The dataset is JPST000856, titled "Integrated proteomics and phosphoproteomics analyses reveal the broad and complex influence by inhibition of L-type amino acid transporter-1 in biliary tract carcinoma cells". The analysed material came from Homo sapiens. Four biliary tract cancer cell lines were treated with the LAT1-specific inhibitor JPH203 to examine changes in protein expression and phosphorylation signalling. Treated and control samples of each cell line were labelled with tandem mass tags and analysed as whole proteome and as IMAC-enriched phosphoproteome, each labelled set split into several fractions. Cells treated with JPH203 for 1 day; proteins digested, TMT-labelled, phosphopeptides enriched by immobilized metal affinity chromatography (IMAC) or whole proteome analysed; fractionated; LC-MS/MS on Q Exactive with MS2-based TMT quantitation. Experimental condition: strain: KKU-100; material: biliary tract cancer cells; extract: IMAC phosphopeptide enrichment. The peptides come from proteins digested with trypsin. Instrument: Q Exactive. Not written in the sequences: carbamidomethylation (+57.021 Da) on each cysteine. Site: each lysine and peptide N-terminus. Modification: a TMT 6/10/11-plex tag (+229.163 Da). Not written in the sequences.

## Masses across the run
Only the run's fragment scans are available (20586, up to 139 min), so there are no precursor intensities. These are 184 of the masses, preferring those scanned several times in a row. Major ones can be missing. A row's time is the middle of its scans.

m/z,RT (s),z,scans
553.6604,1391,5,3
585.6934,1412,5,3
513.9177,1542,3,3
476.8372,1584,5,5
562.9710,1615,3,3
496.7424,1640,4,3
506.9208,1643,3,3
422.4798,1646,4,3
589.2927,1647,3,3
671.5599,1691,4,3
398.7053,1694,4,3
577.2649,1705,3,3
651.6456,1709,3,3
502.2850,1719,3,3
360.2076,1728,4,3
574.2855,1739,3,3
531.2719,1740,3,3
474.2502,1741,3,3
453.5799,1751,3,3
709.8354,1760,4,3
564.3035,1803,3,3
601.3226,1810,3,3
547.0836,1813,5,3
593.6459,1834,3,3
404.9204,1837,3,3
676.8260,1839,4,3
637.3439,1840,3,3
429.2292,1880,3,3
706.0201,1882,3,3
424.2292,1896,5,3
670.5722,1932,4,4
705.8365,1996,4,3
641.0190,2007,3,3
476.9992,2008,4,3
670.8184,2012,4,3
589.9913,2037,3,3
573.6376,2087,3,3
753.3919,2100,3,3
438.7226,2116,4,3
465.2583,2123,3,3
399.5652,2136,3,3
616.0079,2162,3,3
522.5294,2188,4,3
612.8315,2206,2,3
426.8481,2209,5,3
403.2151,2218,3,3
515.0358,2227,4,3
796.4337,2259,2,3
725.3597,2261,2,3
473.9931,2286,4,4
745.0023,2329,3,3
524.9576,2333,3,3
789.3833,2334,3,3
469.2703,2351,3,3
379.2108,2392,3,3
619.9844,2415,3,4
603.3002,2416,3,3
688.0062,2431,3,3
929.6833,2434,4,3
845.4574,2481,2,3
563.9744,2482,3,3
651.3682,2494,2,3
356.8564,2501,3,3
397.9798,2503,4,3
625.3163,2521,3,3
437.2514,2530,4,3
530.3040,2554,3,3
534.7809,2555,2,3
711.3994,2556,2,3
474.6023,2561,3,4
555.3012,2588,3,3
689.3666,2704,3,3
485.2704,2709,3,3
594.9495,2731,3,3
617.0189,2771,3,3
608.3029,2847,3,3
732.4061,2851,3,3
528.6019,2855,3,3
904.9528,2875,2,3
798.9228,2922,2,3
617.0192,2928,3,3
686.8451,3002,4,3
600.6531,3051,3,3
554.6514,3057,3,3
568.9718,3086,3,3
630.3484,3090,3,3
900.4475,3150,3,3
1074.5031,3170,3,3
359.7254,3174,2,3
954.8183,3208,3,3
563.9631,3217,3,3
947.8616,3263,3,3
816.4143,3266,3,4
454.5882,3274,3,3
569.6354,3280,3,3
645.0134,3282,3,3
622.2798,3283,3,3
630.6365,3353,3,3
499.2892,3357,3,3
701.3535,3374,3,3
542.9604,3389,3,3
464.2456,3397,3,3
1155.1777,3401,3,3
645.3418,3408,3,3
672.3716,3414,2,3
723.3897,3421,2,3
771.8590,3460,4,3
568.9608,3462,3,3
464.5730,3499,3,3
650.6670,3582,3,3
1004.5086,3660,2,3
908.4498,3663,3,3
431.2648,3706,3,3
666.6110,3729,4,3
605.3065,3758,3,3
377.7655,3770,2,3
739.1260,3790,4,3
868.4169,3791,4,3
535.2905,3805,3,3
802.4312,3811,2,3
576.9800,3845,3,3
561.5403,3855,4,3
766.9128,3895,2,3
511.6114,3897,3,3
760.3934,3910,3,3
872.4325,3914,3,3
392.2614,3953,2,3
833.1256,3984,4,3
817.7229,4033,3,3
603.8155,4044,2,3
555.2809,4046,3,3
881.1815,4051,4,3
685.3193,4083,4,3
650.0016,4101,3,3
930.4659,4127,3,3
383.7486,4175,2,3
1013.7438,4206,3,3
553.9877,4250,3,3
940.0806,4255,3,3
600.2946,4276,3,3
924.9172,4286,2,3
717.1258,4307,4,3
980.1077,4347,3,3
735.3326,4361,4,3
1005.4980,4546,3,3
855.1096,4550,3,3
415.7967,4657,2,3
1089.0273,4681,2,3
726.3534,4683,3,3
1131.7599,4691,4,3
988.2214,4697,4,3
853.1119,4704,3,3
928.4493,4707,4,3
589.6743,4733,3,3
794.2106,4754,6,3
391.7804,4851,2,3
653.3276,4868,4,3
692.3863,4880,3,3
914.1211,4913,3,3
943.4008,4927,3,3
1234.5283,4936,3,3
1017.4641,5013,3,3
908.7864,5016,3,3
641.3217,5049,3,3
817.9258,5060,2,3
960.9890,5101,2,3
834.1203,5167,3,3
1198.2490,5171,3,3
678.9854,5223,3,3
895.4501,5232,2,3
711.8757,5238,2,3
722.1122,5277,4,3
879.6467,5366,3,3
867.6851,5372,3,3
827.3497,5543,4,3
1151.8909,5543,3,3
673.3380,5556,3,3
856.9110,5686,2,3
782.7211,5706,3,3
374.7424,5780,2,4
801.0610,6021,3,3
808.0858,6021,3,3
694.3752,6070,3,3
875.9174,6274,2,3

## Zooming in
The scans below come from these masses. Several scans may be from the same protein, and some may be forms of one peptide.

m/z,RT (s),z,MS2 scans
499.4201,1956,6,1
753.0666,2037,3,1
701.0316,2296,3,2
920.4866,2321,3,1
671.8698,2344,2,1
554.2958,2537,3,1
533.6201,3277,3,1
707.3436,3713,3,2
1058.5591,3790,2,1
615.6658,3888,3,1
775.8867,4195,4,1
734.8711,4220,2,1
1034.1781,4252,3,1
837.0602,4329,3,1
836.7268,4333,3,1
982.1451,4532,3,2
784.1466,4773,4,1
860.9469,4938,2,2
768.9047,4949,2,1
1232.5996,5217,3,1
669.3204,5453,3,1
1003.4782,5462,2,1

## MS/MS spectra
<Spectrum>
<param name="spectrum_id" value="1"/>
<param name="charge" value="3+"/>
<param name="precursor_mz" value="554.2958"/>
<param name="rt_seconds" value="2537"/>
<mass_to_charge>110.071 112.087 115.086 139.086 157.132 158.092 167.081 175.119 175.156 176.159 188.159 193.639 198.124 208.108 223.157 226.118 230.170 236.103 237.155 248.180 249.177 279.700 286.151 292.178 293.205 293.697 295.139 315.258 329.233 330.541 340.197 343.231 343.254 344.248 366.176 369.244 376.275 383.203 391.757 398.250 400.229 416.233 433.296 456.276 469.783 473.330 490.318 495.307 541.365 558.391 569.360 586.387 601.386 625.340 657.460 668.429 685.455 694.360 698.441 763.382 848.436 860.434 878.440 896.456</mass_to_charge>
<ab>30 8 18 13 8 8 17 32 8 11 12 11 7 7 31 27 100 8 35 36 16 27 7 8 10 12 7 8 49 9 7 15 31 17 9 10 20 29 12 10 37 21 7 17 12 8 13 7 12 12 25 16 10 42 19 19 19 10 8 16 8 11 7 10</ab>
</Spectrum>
Possible identities:
1. RSIVPSS[+79.9663]PQPQR (confidence 0.90)
2. RSIVPS[+79.9663]SPQPQR (confidence 0.05)
From: Stromal interaction molecule 2 (STIM2, Q9P246)
Peak annotations for the first candidate: 175.119 = y1; 400.229 = y3; 625.340 = y5; 193.639 = b1(2+); 237.155 = b2(2+); 586.387 = b3; 293.697 = b3(2+); 685.455 = b4; 343.231 = b4(2+); 391.757 = b5(2+); 158.092 = y1-17; 286.151 = y2-17; 383.203 = y3-17; 694.360 = y6-98; 878.440 = y8-98; 456.276 = b2-17; 569.360 = b3-17; 668.429 = b4-17; 469.783 = b7-98(2+); 558.391 = a3; 657.460 = a4; 112.087 = immonium R-17; 230.170 = cleaved tag

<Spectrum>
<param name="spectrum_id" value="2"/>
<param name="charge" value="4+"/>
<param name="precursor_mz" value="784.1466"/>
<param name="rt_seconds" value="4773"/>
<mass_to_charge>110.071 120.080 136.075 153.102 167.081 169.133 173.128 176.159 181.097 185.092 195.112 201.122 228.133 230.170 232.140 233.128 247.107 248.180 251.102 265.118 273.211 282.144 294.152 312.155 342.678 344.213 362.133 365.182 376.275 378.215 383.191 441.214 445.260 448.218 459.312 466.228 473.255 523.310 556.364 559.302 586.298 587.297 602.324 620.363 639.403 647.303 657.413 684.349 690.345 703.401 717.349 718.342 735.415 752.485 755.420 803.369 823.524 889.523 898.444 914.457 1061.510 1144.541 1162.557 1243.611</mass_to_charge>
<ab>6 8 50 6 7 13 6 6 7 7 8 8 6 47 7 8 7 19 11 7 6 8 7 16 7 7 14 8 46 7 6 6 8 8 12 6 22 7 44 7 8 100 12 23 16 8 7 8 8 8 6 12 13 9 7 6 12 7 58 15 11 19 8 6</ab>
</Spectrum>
Possible identities:
1. NENPVDYTVQIPPSTTYAIT[+79.9663]PM[+15.9949]K (confidence 0.98)
From: Interleukin enhancer-binding factor 3 (ILF3, Q12906)
Peak annotations: 376.275 = y1; 523.310 = y2; 620.363 = y3; 914.457 = y5; 344.213 = b1; 473.255 = b2; 587.297 = b3; 684.349 = b4; 898.444 = b6; 1061.510 = b7; 1162.557 = b8; 459.312 = y2-64; 556.364 = y3-64; 703.401 = y4-98; 1144.541 = b8-18; 1243.611 = b9-18; 445.260 = a2; 559.302 = a3; 167.081 = int PS-18; 173.128 = int TV-28; 185.092 = int PS; 195.112 = int PP; 201.122 = int TV; 228.133 = int VQ; 247.107 = int YT-18; 265.118 = int YT; 282.144 = int PPS; 312.155 = int PVD; 383.191 = int PPST; 647.303 = int PPSTTY; 136.075 = immonium Y; 230.170 = cleaved tag

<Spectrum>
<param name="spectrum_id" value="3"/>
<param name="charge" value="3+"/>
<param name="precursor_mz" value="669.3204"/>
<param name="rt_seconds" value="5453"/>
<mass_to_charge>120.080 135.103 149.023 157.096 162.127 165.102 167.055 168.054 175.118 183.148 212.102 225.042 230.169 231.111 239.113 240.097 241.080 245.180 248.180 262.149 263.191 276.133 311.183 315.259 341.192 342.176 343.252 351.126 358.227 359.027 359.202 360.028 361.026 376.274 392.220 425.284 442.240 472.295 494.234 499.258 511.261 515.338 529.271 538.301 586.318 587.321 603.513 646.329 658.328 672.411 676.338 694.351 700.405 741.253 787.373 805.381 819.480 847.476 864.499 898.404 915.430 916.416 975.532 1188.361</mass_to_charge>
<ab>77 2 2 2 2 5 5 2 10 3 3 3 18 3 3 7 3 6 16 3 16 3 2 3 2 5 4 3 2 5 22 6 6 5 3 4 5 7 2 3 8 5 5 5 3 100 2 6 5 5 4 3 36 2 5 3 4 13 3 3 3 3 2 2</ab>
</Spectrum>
Possible identities:
1. LEDIFQQEFST[+79.9663]PSR (confidence 0.95)
2. LEDIFQQEFS[+79.9663]TPSR (confidence 0.05)
From: Sentrin-specific protease 3 (SENP3, Q9H4L4)
Peak annotations for the first candidate: 175.118 = y1; 262.149 = y2; 359.202 = y3; 343.252 = b1; 472.295 = b2; 587.321 = b3; 700.405 = b4; 847.476 = b5; 975.532 = b6; 341.192 = y3-18; 342.176 = y3-17; 442.240 = y4-98; 529.271 = y5-98; 676.338 = y6-98; 805.381 = y7-98; 315.259 = a1; 672.411 = a4; 819.480 = a5; 276.133 = int FQ; 120.080 = immonium F; 230.169 = cleaved tag

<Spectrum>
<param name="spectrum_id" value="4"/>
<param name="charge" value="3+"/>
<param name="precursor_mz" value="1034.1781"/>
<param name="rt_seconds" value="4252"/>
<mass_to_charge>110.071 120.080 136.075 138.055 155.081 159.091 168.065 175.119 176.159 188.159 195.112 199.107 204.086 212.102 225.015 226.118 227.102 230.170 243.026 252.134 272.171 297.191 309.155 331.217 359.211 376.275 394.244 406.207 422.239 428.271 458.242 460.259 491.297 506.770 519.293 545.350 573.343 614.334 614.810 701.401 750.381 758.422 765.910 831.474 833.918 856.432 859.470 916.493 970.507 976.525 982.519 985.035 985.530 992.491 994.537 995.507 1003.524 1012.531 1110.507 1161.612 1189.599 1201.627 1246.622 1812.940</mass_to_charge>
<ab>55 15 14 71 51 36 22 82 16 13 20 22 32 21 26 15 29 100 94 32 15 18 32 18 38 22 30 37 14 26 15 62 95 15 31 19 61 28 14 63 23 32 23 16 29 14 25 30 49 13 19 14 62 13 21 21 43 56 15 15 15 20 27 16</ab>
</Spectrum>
Possible identities:
1. ETIQGTGSWGPEPPGPGIPPAYSS[+79.9663]PRR (confidence 0.65)
2. ETIQGTGSWGPEPPGPGIPPAYS[+79.9663]SPRR (confidence 0.35)
From: Sentrin-specific protease 3 (SENP3, Q9H4L4)
Peak annotations for the first candidate: 175.119 = y1; 331.217 = y2; 428.271 = y3; 1110.507 = y9; 359.211 = b1; 460.259 = b2; 573.343 = b3; 701.401 = b4; 758.422 = b5; 859.470 = b6; 916.493 = b7; 1003.524 = b8; 1189.599 = b9; 1246.622 = b10; 458.242 = y8-98(2+); 1012.531 = y9-98; 506.770 = y9-98(2+); 765.910 = y15-98(2+); 545.350 = a3; 831.474 = a6; 1161.612 = a9; 212.102 = int GPG; 252.134 = int PPG; 309.155 = int PGPG; 406.207 = int PPGPG; 422.239 = int PGPGI; 519.293 = int PPGPGI; 136.075 = immonium Y; 159.091 = immonium W; 230.170 = cleaved tag

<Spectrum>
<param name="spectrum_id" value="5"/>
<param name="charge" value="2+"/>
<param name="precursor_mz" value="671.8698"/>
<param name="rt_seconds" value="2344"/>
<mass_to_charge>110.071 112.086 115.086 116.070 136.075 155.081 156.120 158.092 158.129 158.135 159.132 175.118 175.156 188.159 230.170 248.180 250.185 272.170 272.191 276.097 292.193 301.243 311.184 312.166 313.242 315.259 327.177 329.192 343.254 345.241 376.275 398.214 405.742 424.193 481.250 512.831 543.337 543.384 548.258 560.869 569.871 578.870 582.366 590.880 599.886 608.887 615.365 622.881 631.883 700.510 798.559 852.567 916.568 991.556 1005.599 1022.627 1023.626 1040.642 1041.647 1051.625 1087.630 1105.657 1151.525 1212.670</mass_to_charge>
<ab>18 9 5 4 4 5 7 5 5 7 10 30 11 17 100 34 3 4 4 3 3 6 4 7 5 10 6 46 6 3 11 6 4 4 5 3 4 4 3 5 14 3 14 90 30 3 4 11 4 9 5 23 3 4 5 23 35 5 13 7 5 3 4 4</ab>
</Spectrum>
Possible identities:
1. LKM[+15.9949]S[+79.9663]PGR (confidence 0.99)
From: Transcription factor 20 (TCF20, Q9UGU0)
Peak annotations: 175.118 = y1; 329.192 = y3; 343.254 = b1; 700.510 = b2; 158.092 = y1-17; 311.184 = y3-18; 312.166 = y3-17; 398.214 = y4-98; 916.568 = b4-98; 315.259 = a1; 622.881 = precursor-98(2+); 112.086 = immonium R-17; 230.170 = cleaved tag

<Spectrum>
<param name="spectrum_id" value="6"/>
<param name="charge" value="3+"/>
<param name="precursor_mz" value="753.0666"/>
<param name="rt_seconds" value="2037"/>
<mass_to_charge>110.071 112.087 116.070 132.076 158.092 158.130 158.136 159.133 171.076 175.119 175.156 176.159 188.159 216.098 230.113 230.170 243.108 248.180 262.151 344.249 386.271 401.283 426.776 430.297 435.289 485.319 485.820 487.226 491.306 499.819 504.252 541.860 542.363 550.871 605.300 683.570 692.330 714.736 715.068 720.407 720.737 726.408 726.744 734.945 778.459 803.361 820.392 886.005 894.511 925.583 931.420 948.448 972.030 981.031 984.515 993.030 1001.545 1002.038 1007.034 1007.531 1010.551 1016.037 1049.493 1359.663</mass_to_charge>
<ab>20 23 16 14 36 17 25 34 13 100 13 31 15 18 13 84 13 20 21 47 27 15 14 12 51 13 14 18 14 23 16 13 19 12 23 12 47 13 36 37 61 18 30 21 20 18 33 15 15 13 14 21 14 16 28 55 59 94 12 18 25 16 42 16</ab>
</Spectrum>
Possible identities:
1. RKGS[+79.9663]QITQQSTNQSR (confidence 0.99)
From: Cyclin-dependent kinase 9 (CDK9, P50750)
Peak annotations: 175.119 = y1; 262.151 = y2; 504.252 = y4; 605.300 = y5; 692.330 = y6; 820.392 = y7; 948.448 = y8; 1049.493 = y9; 386.271 = b1; 158.092 = y1-17; 487.226 = y4-17; 803.361 = y7-17; 931.420 = y8-17; 1359.663 = y12-98; 435.289 = b4-98(2+); 720.407 = precursor-98(3+); 112.087 = immonium R-17; 230.170 = cleaved tag; 720.737 = precursor-98(3+) 13C

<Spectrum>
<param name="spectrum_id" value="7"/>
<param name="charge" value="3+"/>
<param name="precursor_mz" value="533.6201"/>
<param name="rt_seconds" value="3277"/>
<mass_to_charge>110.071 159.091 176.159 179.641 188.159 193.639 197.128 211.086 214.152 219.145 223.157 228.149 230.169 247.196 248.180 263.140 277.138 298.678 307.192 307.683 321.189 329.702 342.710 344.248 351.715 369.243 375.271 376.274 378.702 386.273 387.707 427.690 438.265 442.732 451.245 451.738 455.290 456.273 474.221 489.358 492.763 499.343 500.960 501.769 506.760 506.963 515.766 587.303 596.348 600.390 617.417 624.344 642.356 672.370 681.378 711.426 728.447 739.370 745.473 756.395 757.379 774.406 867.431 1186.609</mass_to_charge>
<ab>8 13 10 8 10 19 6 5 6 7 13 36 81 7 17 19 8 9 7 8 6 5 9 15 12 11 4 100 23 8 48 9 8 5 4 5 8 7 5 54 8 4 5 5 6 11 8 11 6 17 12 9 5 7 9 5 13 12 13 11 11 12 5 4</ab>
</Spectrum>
Possible identities:
1. RS[+79.9663]WDQQIK (confidence 0.99)
From: Histone RNA hairpin-binding protein (SLBP, Q14493)
Peak annotations: 376.274 = y1; 489.358 = y2; 617.417 = y3; 745.473 = y4; 386.273 = b1; 193.639 = b1(2+); 277.138 = b2(2+); 427.690 = b4(2+); 600.390 = y3-17; 728.447 = y4-17; 455.290 = b2-98; 228.149 = b2-98(2+); 321.189 = b3-98(2+); 756.395 = b4-98; 378.702 = b4-98(2+); 442.732 = b5-98(2+); 506.760 = b6-98(2+); 500.960 = precursor-98(3+); 159.091 = immonium W; 230.169 = cleaved tag

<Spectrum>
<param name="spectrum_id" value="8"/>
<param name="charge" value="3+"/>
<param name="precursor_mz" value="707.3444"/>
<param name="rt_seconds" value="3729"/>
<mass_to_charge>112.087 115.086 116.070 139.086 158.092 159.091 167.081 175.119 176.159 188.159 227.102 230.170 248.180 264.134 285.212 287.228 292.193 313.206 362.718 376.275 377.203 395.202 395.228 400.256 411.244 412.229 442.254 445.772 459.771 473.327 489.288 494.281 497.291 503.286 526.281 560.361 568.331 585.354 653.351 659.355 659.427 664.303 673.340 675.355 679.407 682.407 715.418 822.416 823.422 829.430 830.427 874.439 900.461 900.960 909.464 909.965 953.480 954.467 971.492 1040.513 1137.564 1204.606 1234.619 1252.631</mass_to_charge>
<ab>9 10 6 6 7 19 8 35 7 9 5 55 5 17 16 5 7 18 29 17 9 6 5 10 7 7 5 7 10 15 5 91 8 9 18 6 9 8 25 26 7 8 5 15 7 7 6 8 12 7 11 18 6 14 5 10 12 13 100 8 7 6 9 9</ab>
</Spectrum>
Possible identities:
1. M[+15.9949]PSARPPS[+79.9663]PPLSSWER (confidence 0.95)
2. M[+15.9949]PS[+79.9663]ARPPSPPLSSWER (confidence 0.05)
From: Kinesin-like protein KIF1C (KIF1C, O43896)
Peak annotations for the first candidate: 175.119 = y1; 664.303 = y5; 874.439 = y7; 971.492 = y8; 377.203 = b1; 158.092 = y1-17; 953.480 = y8-18; 954.467 = y8-17; 1040.513 = y9-98; 1137.564 = y10-98; 1234.619 = y11-98; 823.422 = y15-98(2+); 497.291 = b3-64; 568.331 = b4-64; 526.281 = b8-98(2+); 395.228 = int PPLS; 412.229 = int PSAR; 112.087 = immonium R-17; 159.091 = immonium W; 230.170 = cleaved tag

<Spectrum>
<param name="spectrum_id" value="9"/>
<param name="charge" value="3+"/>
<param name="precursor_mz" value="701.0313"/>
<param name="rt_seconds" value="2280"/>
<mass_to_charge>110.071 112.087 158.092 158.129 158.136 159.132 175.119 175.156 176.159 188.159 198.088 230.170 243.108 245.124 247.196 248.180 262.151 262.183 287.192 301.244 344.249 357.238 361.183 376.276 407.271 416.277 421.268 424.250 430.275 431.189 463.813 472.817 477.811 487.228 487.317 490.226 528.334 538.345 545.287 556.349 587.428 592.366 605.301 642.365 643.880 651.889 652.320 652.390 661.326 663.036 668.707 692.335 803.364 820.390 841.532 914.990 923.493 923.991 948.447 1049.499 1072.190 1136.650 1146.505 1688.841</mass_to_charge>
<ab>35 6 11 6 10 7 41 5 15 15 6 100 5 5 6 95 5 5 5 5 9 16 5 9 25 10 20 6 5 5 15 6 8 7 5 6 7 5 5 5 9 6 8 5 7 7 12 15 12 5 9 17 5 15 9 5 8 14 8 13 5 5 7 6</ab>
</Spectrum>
Relative to scan 6, this peptide measures about 156.11 Da lighter. Recurring here: that scan's y1, y2, y5, y6, y7, y8 and y9.
Possible identities:
1. KGS[+79.9663]QITQQSTNQSR (confidence 0.99)
From: Cyclin-dependent kinase 9 (CDK9, P50750)
Peak annotations: 175.119 = y1; 262.151 = y2; 605.301 = y5; 692.335 = y6; 820.390 = y7; 948.447 = y8; 1049.499 = y9; 587.428 = b1; 158.092 = y1-17; 245.124 = y2-17; 487.228 = y4-17; 803.364 = y7-17; 357.238 = b3-98(2+); 841.532 = b4-98; 421.268 = b4-98(2+); 477.811 = b5-98(2+); 528.334 = b6-98(2+); 592.366 = b7-98(2+); 431.189 = int QSTN; 112.087 = immonium R-17; 230.170 = cleaved tag

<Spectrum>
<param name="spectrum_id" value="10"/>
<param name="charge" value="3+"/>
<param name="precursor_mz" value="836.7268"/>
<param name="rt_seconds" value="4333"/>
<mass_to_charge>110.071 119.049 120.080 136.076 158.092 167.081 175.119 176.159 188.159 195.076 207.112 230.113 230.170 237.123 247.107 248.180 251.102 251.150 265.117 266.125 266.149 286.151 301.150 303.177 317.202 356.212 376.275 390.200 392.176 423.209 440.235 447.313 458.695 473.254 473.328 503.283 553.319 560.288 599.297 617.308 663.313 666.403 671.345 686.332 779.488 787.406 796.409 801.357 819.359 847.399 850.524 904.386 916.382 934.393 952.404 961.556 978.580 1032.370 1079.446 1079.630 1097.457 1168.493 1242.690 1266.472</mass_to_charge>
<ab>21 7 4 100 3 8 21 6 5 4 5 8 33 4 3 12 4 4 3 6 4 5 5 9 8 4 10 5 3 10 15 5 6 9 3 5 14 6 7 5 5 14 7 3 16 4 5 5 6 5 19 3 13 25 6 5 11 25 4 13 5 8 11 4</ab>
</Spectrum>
Possible identities:
1. SSS[+79.9663]SGSDDYAYTQALLLHQR (confidence 0.40)
2. SS[+79.9663]SSGSDDYAYTQALLLHQR (confidence 0.30)
3. SSSS[+79.9663]GSDDYAYTQALLLHQR (confidence 0.20)
4. SSSSGS[+79.9663]DDYAYTQALLLHQR (confidence 0.05)
From: TGF-beta-activated kinase 1 and MAP3K7-binding protein 3 (TAB3, Q8N5C8)
Peak annotations for the first candidate: 175.119 = y1; 303.177 = y2; 440.235 = y3; 553.319 = y4; 666.403 = y5; 779.488 = y6; 850.524 = y7; 978.580 = y8; 1079.630 = y9; 1242.690 = y10; 796.409 = y13(2+); 317.202 = b1; 1032.370 = b8; 1266.472 = b10; 158.092 = y1-17; 286.151 = y2-17; 423.209 = y3-17; 961.556 = y8-17; 787.406 = y13-18(2+); 473.254 = b3-98; 560.288 = b4-98; 617.308 = b5-98; 819.359 = b7-98; 934.393 = b8-98; 1097.457 = b9-98; 1168.493 = b10-98; 230.113 = int TQ; 237.123 = int YT-28; 247.107 = int YT-18; 251.150 = int LH; 265.117 = int YT; 266.125 = int HQ; 301.150 = int TQA; 110.071 = immonium H; 136.076 = immonium Y; 230.170 = cleaved tag

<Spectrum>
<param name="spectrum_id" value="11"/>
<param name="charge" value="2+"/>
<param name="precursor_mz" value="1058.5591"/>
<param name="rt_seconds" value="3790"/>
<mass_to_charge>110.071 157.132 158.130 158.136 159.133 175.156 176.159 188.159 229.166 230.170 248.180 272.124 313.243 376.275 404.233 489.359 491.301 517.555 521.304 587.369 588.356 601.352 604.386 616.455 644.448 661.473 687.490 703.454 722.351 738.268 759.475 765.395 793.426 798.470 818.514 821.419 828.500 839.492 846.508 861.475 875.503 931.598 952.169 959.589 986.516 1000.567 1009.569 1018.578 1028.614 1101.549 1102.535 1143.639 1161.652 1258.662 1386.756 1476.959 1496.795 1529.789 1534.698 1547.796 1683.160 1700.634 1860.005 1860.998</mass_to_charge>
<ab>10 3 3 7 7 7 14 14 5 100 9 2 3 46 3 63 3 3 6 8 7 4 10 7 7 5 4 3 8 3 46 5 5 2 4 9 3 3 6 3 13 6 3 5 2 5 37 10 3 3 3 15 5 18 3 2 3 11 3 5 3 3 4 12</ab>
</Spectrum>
Possible identities:
1. GKDSLS[+79.9663]DDGVDLK (confidence 0.99)
From: Tyrosine-protein kinase Lyn (LYN, P07948)
Peak annotations: 376.275 = y1; 489.359 = y2; 604.386 = y3; 703.454 = y4; 875.503 = y6; 644.448 = b2; 759.475 = b3; 846.508 = b4; 959.589 = b5; 828.500 = b4-18; 1028.614 = b6-98; 1143.639 = b7-98; 1258.662 = b8-98; 1529.789 = b11-98; 765.395 = b11-98(2+); 616.455 = a2; 818.514 = a4; 931.598 = a5; 1009.569 = precursor-98(2+); 272.124 = int DGV; 230.170 = cleaved tag

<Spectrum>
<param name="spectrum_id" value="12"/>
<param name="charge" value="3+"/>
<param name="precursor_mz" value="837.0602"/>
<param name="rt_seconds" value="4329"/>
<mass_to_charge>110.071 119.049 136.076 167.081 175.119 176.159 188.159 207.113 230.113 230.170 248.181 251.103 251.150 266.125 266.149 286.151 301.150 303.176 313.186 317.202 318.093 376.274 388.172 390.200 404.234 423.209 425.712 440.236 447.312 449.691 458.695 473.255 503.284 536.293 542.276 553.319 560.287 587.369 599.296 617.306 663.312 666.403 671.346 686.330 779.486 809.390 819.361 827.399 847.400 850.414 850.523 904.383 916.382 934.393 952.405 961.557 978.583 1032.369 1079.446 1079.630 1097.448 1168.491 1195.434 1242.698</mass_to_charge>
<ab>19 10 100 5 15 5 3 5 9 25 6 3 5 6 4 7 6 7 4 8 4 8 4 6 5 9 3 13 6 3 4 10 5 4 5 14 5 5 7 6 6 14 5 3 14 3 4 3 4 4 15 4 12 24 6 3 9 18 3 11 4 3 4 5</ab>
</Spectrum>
Possible identities:
1. SSS[+79.9663]SGSDDYAYTQALLLHQR selected as M+1 (confidence 0.55)
2. SSSS[+79.9663]GSDDYAYTQALLLHQR selected as M+1 (confidence 0.30)
3. SSSSGS[+79.9663]DDYAYTQALLLHQR selected as M+1 (confidence 0.10)
From: TGF-beta-activated kinase 1 and MAP3K7-binding protein 3 (TAB3, Q8N5C8)
Peak annotations for the first candidate: 175.119 = y1; 303.176 = y2; 440.236 = y3; 553.319 = y4; 666.403 = y5; 779.486 = y6; 850.523 = y7; 978.583 = y8; 1079.630 = y9; 1242.698 = y10; 317.202 = b1; 404.234 = b2; 1032.369 = b8; 1195.434 = b9; 286.151 = y2-17; 423.209 = y3-17; 536.293 = y4-17; 961.557 = y8-17; 473.255 = b3-98; 560.287 = b4-98; 617.306 = b5-98; 819.361 = b7-98; 934.393 = b8-98; 1097.448 = b9-98; 1168.491 = b10-98; 230.113 = int TQ; 251.150 = int LH; 266.125 = int HQ; 301.150 = int TQA; 313.186 = int QAL; 318.093 = int SDD; 110.071 = immonium H; 136.076 = immonium Y; 230.170 = cleaved tag

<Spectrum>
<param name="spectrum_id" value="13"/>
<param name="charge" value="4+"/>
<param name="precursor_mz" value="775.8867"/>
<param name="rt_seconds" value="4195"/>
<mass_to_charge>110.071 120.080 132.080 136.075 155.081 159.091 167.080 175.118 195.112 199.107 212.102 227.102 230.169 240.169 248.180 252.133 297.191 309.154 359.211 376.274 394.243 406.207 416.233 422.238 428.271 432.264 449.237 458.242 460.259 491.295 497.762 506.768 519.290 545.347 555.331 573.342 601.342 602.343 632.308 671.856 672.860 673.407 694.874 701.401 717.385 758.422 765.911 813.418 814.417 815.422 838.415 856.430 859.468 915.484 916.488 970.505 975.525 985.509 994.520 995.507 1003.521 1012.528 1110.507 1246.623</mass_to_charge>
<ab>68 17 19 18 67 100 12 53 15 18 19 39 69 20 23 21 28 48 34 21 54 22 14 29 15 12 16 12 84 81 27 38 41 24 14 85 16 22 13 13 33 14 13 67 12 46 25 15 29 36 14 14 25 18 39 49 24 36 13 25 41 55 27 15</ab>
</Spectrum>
Possible identities:
1. ETIQGTGSWGPEPPGPGIPPAYS[+79.9663]SPRR (confidence 0.55)
2. ETIQGTGSWGPEPPGPGIPPAYSS[+79.9663]PRR (confidence 0.45)
From: Sentrin-specific protease 3 (SENP3, Q9H4L4)
Peak annotations for the first candidate: 175.118 = y1; 428.271 = y3; 1110.507 = y9; 359.211 = b1; 460.259 = b2; 573.342 = b3; 701.401 = b4; 758.422 = b5; 859.468 = b6; 916.488 = b7; 1003.521 = b8; 1246.623 = b10; 915.484 = y8-98; 458.242 = y8-98(2+); 1012.528 = y9-98; 506.768 = y9-98(2+); 717.385 = y14-98(2+); 765.911 = y15-98(2+); 555.331 = b3-18; 985.509 = b8-18; 432.264 = a2; 545.347 = a3; 673.407 = a4; 975.525 = a8; 155.081 = int GP; 195.112 = int PP; 199.107 = int PE-28; 212.102 = int GPG; 227.102 = int PE; 252.133 = int PPG; 309.154 = int PGPG; 406.207 = int PPGPG; 422.238 = int PGPGI; 519.290 = int PPGPGI; 136.075 = immonium Y; 159.091 = immonium W; 230.169 = cleaved tag

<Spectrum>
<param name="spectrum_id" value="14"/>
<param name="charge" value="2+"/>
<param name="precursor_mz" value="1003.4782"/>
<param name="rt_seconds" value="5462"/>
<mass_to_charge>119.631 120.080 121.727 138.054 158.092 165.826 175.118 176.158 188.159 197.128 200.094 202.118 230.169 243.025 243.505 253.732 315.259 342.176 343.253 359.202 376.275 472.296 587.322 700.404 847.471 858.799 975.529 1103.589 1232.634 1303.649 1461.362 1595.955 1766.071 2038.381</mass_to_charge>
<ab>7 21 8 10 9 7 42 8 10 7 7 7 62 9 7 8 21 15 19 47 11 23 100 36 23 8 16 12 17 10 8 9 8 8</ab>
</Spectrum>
Same neutral mass as scan 3, in a different charge state and at about the same time. The peaks in common include scan 3's b1, b2, b3, b4, b5, b6, y1 and y3.
Possible identities:
1. LEDIFQQEFST[+79.9663]PSR (confidence 0.80)
2. LEDIFQQEFS[+79.9663]TPSR (confidence 0.20)
From: Sentrin-specific protease 3 (SENP3, Q9H4L4)
Peak annotations for the first candidate: 175.118 = y1; 359.202 = y3; 343.253 = b1; 472.296 = b2; 587.322 = b3; 700.404 = b4; 847.471 = b5; 975.529 = b6; 1103.589 = b7; 1232.634 = b8; 158.092 = y1-17; 342.176 = y3-17; 315.259 = a1; 120.080 = immonium F; 230.169 = cleaved tag

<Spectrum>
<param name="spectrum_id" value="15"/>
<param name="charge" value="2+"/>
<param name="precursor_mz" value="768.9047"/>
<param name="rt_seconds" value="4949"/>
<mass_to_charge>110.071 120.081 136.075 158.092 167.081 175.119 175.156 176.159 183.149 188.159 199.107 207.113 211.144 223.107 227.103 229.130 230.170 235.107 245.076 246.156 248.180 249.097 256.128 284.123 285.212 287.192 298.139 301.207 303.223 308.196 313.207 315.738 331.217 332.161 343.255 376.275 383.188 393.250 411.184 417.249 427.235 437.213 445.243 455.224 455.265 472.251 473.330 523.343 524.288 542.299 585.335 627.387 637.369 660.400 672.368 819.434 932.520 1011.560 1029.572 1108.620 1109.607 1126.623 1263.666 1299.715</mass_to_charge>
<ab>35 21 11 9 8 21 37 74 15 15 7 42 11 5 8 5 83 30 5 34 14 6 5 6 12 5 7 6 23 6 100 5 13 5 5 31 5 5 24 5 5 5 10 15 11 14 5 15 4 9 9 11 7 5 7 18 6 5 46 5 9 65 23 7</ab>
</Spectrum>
Possible identities:
1. T[+79.9663]PPLFSLPEAR (confidence 0.99)
From: THO complex subunit 1 (THOC1, Q96FV9)
Peak annotations: 175.119 = y1; 246.156 = y2; 472.251 = y4; 585.335 = y5; 672.368 = y6; 819.434 = y7; 932.520 = y8; 1029.572 = y9; 1126.623 = y10; 411.184 = b1; 158.092 = y1-17; 229.130 = y2-17; 455.224 = y4-17; 1011.560 = y9-18; 1108.620 = y10-18; 1109.607 = y10-17; 383.188 = a1; 298.139 = int PEA; 308.196 = int PPL; 445.243 = int PLFS; 455.265 = int PPLF; 542.299 = int PPLFS; 120.081 = immonium F; 230.170 = cleaved tag

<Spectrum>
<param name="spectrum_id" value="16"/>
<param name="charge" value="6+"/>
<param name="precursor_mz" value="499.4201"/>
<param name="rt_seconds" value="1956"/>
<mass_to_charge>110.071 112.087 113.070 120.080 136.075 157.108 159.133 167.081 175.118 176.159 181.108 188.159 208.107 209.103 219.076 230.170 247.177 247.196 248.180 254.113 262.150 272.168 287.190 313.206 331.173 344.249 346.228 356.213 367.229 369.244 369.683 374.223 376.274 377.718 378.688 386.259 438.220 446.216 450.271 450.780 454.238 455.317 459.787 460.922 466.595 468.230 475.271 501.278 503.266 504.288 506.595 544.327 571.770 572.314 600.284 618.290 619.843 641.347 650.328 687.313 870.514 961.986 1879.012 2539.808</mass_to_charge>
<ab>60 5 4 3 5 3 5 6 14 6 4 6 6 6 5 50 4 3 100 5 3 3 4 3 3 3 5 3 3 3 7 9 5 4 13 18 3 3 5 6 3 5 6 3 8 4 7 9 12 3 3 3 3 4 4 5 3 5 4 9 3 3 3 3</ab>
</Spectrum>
Possible identities: none found

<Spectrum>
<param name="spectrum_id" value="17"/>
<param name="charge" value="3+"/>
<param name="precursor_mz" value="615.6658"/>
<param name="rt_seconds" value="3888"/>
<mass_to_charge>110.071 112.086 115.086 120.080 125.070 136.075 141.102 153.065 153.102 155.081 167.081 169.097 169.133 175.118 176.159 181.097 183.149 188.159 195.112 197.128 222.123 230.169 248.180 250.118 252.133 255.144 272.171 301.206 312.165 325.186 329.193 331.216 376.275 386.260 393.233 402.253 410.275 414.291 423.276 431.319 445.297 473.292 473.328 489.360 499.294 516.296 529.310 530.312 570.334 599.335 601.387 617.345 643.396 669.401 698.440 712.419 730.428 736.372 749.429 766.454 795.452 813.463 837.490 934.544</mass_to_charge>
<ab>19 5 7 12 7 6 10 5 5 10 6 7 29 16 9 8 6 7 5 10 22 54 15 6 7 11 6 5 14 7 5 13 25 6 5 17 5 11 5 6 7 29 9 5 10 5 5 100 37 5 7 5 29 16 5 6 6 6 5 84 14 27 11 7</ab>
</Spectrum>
Possible identities:
1. TAAGIST[+79.9663]PAPVAGLGPR (confidence 0.95)
From: Protein FAM8A1 (FAM8A1, Q9UBU6)
Peak annotations: 175.118 = y1; 272.171 = y2; 329.193 = y3; 499.294 = y5; 570.334 = y6; 669.401 = y7; 766.454 = y8; 837.490 = y9; 934.544 = y10; 331.216 = b1; 402.253 = b2; 473.292 = b3; 530.312 = b4; 643.396 = b5; 730.428 = b6; 255.144 = y2-17; 312.165 = y3-17; 749.429 = y8-17; 712.419 = b6-18; 813.463 = b7-98; 445.297 = a3; 141.102 = int PA-28; 155.081 = int GP; 169.097 = int PA; 169.133 = int PV-28; 197.128 = int PV; 325.186 = int PVAG; 112.086 = immonium R-17; 230.169 = cleaved tag

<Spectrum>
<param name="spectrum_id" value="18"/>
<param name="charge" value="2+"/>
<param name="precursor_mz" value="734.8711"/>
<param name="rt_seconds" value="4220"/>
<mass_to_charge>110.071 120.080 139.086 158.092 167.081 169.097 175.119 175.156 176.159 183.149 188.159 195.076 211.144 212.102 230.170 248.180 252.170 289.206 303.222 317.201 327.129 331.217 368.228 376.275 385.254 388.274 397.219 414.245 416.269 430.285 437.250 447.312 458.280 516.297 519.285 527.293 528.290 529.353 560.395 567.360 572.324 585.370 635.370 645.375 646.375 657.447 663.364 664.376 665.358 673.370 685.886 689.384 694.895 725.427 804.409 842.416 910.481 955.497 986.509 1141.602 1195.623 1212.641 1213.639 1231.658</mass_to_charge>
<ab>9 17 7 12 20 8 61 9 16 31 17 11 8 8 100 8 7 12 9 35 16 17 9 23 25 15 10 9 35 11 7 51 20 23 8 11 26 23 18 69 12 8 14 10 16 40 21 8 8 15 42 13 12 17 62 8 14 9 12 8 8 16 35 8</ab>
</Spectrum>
Possible identities:
1. SVICDIS[+79.9663]PLR (confidence 0.90)
From: Transcription factor 20 (TCF20, Q9UGU0)
Peak annotations: 175.119 = y1; 385.254 = y3; 317.201 = b1; 416.269 = b2; 529.353 = b3; 689.384 = b4; 804.409 = b5; 158.092 = y1-17; 368.228 = y3-17; 567.360 = y5-98; 842.416 = y7-98; 955.497 = y8-98; 986.509 = b7-98; 289.206 = a1; 388.274 = a2; 685.886 = precursor-98(2+); 230.170 = cleaved tag

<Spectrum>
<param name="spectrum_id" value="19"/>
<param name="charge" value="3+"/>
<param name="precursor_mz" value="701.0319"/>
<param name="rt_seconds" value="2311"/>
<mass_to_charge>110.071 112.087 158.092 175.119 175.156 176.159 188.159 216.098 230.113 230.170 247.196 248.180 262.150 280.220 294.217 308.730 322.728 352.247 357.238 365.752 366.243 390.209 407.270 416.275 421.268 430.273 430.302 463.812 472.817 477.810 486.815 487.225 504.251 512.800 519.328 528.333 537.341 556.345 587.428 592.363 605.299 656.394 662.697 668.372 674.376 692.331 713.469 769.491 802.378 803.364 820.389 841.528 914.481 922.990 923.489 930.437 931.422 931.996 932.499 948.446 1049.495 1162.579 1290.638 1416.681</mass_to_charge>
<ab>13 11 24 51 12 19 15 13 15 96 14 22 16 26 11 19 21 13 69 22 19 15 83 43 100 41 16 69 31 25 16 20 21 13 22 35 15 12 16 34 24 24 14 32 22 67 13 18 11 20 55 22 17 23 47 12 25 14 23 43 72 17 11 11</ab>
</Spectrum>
The same precursor as scan 9. Shared peaks include that scan's b1, y1, y2, y5, y6, y7, y8 and y9.
Possible identities:
1. KGS[+79.9663]QITQQSTNQSR (confidence 0.99)
From: Cyclin-dependent kinase 9 (CDK9, P50750)
Peak annotations: 175.119 = y1; 262.150 = y2; 390.209 = y3; 504.251 = y4; 605.299 = y5; 692.331 = y6; 820.389 = y7; 948.446 = y8; 1049.495 = y9; 1162.579 = y10; 1290.638 = y11; 587.428 = b1; 294.217 = b1(2+); 322.728 = b2(2+); 158.092 = y1-17; 487.225 = y4-17; 802.378 = y7-18; 803.364 = y7-17; 930.437 = y8-18; 931.422 = y8-17; 1416.681 = y13-98; 713.469 = b3-98; 357.238 = b3-98(2+); 841.528 = b4-98; 421.268 = b4-98(2+); 477.810 = b5-98(2+); 528.333 = b6-98(2+); 592.363 = b7-98(2+); 656.394 = b8-98(2+); 668.372 = precursor-98(3+); 216.098 = int QS; 230.113 = int TQ; 112.087 = immonium R-17; 230.170 = cleaved tag

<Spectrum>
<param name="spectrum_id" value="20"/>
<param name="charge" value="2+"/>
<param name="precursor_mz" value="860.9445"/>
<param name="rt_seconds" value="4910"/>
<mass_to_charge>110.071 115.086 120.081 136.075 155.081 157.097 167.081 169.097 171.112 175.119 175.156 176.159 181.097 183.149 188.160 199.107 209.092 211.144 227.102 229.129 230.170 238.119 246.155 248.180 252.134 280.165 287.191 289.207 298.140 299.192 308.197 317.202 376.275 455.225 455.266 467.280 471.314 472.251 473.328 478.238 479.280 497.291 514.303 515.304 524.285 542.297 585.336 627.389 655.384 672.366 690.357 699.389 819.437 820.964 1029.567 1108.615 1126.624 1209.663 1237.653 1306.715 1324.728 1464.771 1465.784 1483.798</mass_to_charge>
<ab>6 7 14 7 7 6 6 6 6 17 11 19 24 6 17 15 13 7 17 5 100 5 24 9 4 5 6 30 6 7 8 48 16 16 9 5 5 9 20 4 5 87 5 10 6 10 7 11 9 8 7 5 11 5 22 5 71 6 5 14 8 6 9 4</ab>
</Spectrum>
Against scan 15, the neutral mass is about 184.08 Da heavier. The peaks in common include that scan's y1, y2, y4, y5, y6, y7, y9 and y10.
Possible identities:
1. SPT[+79.9663]PPLFSLPEAR (confidence 0.98)
From: THO complex subunit 1 (THOC1, Q96FV9)
Peak annotations: 175.119 = y1; 246.155 = y2; 472.251 = y4; 585.336 = y5; 672.366 = y6; 819.437 = y7; 1029.567 = y9; 1126.624 = y10; 317.202 = b1; 229.129 = y2-17; 455.225 = y4-17; 1108.615 = y10-18; 1209.663 = y11-98; 1306.715 = y12-98; 497.291 = b3-98; 289.207 = a1; 183.149 = int PL-28; 199.107 = int PE-28; 209.092 = int PE-18; 211.144 = int PL; 227.102 = int PE; 298.140 = int PEA; 308.197 = int PPL; 455.266 = int PPLF; 542.297 = int PPLFS; 655.384 = int PPLFSL; 120.081 = immonium F; 230.170 = cleaved tag

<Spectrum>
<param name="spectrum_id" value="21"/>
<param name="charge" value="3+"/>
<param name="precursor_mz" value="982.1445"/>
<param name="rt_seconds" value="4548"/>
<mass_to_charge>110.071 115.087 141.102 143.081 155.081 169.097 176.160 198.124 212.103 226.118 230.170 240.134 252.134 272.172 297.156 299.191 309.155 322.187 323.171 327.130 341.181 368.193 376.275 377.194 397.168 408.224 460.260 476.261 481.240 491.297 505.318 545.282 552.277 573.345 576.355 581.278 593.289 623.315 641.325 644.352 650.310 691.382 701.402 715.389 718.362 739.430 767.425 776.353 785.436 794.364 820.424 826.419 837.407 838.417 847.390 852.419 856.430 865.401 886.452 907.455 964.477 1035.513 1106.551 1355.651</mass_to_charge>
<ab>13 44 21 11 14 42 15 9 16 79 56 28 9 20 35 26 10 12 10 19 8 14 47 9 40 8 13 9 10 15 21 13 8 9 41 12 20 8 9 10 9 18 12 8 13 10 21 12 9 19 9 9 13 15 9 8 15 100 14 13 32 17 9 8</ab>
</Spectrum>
Possible identities:
1. ETIQGTGSWGPEPPGPGIPPAYSS[+79.9663]PR (confidence 0.20)
2. ETIQGT[+79.9663]GSWGPEPPGPGIPPAYSSPR (confidence 0.15)
3. ETIQGTGSWGPEPPGPGIPPAYS[+79.9663]SPR (confidence 0.10)
4. ETIQGTGSWGPEPPGPGIPPAY[+79.9663]SSPR (confidence 0.05)
From: Sentrin-specific protease 3 (SENP3, Q9H4L4), if the peptide is right
Peak annotations for the first candidate: 272.172 = y2; 460.260 = b2; 573.345 = b3; 701.402 = b4; 856.430 = y8-98; 230.170 = cleaved tag

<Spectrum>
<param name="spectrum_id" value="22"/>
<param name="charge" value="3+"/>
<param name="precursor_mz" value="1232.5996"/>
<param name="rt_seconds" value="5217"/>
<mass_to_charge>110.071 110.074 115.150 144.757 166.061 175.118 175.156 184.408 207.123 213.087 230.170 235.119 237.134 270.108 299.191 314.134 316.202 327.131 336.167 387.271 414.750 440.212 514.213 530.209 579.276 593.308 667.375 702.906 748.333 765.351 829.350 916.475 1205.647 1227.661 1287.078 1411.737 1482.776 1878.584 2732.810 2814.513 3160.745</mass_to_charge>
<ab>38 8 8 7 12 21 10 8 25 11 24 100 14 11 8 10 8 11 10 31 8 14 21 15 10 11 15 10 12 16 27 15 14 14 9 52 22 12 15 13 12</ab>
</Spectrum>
Possible identities:
1. S[+79.9663]M[+15.9949]VWPGDGLVPDTAEPHVAPSPTLPSTEDVIR (confidence 0.60)
From: ARF GTPase-activating protein GIT2 (GIT2, Q14161), if the peptide is right
Peak annotations: 175.118 = y1; 387.271 = y3; 916.475 = y8; 1227.661 = y11; 1411.737 = y13; 1482.776 = y14; 829.350 = b4; 579.276 = b3-64; 765.351 = b4-64; 270.108 = int PGD; 314.134 = int PDT; 327.131 = int PGDG; 440.212 = int PGDGL; 514.213 = int PDTAE; 530.209 = int PSTED; 110.071 = immonium H; 230.170 = cleaved tag

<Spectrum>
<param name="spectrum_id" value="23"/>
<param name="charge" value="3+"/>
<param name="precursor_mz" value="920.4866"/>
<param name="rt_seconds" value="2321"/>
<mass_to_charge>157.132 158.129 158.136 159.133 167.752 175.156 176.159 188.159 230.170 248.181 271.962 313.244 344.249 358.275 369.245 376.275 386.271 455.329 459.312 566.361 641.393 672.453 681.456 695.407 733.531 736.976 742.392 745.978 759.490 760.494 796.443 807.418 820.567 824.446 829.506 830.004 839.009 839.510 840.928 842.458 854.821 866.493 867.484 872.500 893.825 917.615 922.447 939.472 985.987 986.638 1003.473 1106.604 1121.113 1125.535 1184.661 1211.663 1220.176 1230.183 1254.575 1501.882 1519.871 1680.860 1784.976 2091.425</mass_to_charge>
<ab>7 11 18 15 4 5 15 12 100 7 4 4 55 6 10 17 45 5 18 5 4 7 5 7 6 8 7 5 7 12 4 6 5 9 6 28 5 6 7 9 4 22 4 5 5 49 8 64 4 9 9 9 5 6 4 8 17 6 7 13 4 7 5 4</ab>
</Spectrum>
Possible identities:
1. RPM[+15.9949]EEDGEEKS[+79.9663]PSKK (confidence 0.99)
From: Interleukin enhancer-binding factor 3 (ILF3, Q12906)
Peak annotations: 376.275 = y1; 733.531 = y2; 820.567 = y3; 917.615 = y4; 459.312 = y4(2+); 386.271 = b1; 1003.473 = b6; 986.638 = y5-98; 672.453 = y6-98(2+); 736.976 = y7-98(2+); 830.004 = y9-98(2+); 566.361 = b3-64; 695.407 = b4-64; 824.446 = b5-64; 939.472 = b6-64; 1125.535 = b8-64; 1254.575 = b9-64; 358.275 = a1; 455.329 = a2; 230.170 = cleaved tag

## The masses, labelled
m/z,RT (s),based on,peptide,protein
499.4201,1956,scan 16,unlabelled,-
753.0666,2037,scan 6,RKGS[+79.9663]QITQQSTNQSR,CDK9
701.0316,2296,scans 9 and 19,KGS[+79.9663]QITQQSTNQSR,CDK9
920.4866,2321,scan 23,RPM[+15.9949]EEDGEEKS[+79.9663]PSKK,ILF3
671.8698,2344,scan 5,LKM[+15.9949]S[+79.9663]PGR,TCF20
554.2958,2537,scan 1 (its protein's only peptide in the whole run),RSIVPSS[+79.9663]PQPQR (site uncertain),STIM2 (rests on one peptide)
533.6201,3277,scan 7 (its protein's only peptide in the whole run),RS[+79.9663]WDQQIK,SLBP (rests on one peptide)
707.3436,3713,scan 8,M[+15.9949]PSARPPS[+79.9663]PPLSSWER (site uncertain),KIF1C
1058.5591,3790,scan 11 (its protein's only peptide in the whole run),GKDSLS[+79.9663]DDGVDLK,LYN (rests on one peptide)
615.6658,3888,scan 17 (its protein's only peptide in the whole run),TAAGIST[+79.9663]PAPVAGLGPR,FAM8A1 (rests on one peptide)
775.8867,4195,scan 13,ETIQGTGSWGPEPPGPGIPPAYS[+79.9663]SPRR (site uncertain),SENP3
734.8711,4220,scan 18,SVICDIS[+79.9663]PLR,TCF20
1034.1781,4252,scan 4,ETIQGTGSWGPEPPGPGIPPAYSS[+79.9663]PRR (site uncertain),SENP3
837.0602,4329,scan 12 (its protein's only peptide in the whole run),SSS[+79.9663]SGSDDYAYTQALLLHQR selected as M+1 (site uncertain),TAB3 (rests on one peptide)
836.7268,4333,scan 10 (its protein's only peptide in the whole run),SSS[+79.9663]SGSDDYAYTQALLLHQR (site uncertain),TAB3 (rests on one peptide)
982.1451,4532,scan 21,ETIQGTGSWGPEPPGPGIPPAYSS[+79.9663]PR (only a guess),"SENP3, if the peptide is right"
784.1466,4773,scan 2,NENPVDYTVQIPPSTTYAIT[+79.9663]PM[+15.9949]K,ILF3
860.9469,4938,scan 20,SPT[+79.9663]PPLFSLPEAR,THOC1
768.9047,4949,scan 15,T[+79.9663]PPLFSLPEAR,THOC1
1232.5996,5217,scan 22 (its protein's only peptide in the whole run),S[+79.9663]M[+15.9949]VWPGDGLVPDTAEPHVAPSPTLPSTEDVIR (uncertain),"GIT2, if the peptide is right (rests on one peptide)"
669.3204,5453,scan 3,LEDIFQQEFST[+79.9663]PSR (site uncertain),SENP3
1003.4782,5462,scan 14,LEDIFQQEFST[+79.9663]PSR (site uncertain),SENP3

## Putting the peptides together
- Scans 2 and 23: 2 peptides of Interleukin enhancer-binding factor 3 (ILF3, Q12906). These scans cover residues 349-386 of its 894 residues.
- Scans 3, 4, 13 and 14: 2 peptides of Sentrin-specific protease 3 (SENP3, Q9H4L4). These scans cover residues 3-29 and 343-356 of its 574 residues. Scan 21 may belong here too.
- Scans 5 and 18: 2 peptides of Transcription factor 20 (TCF20, Q9UGU0). These scans cover residues 865-874 and 1016-1022 of its 1960 residues.
- Scans 6, 9 and 19: 2 peptides of Cyclin-dependent kinase 9 (CDK9, P50750). These scans cover residues 344-358 of its 372 residues.
- Scans 15 and 20: 2 peptides of THO complex subunit 1 (THOC1, Q96FV9). These scans cover residues 2-14 of its 657 residues.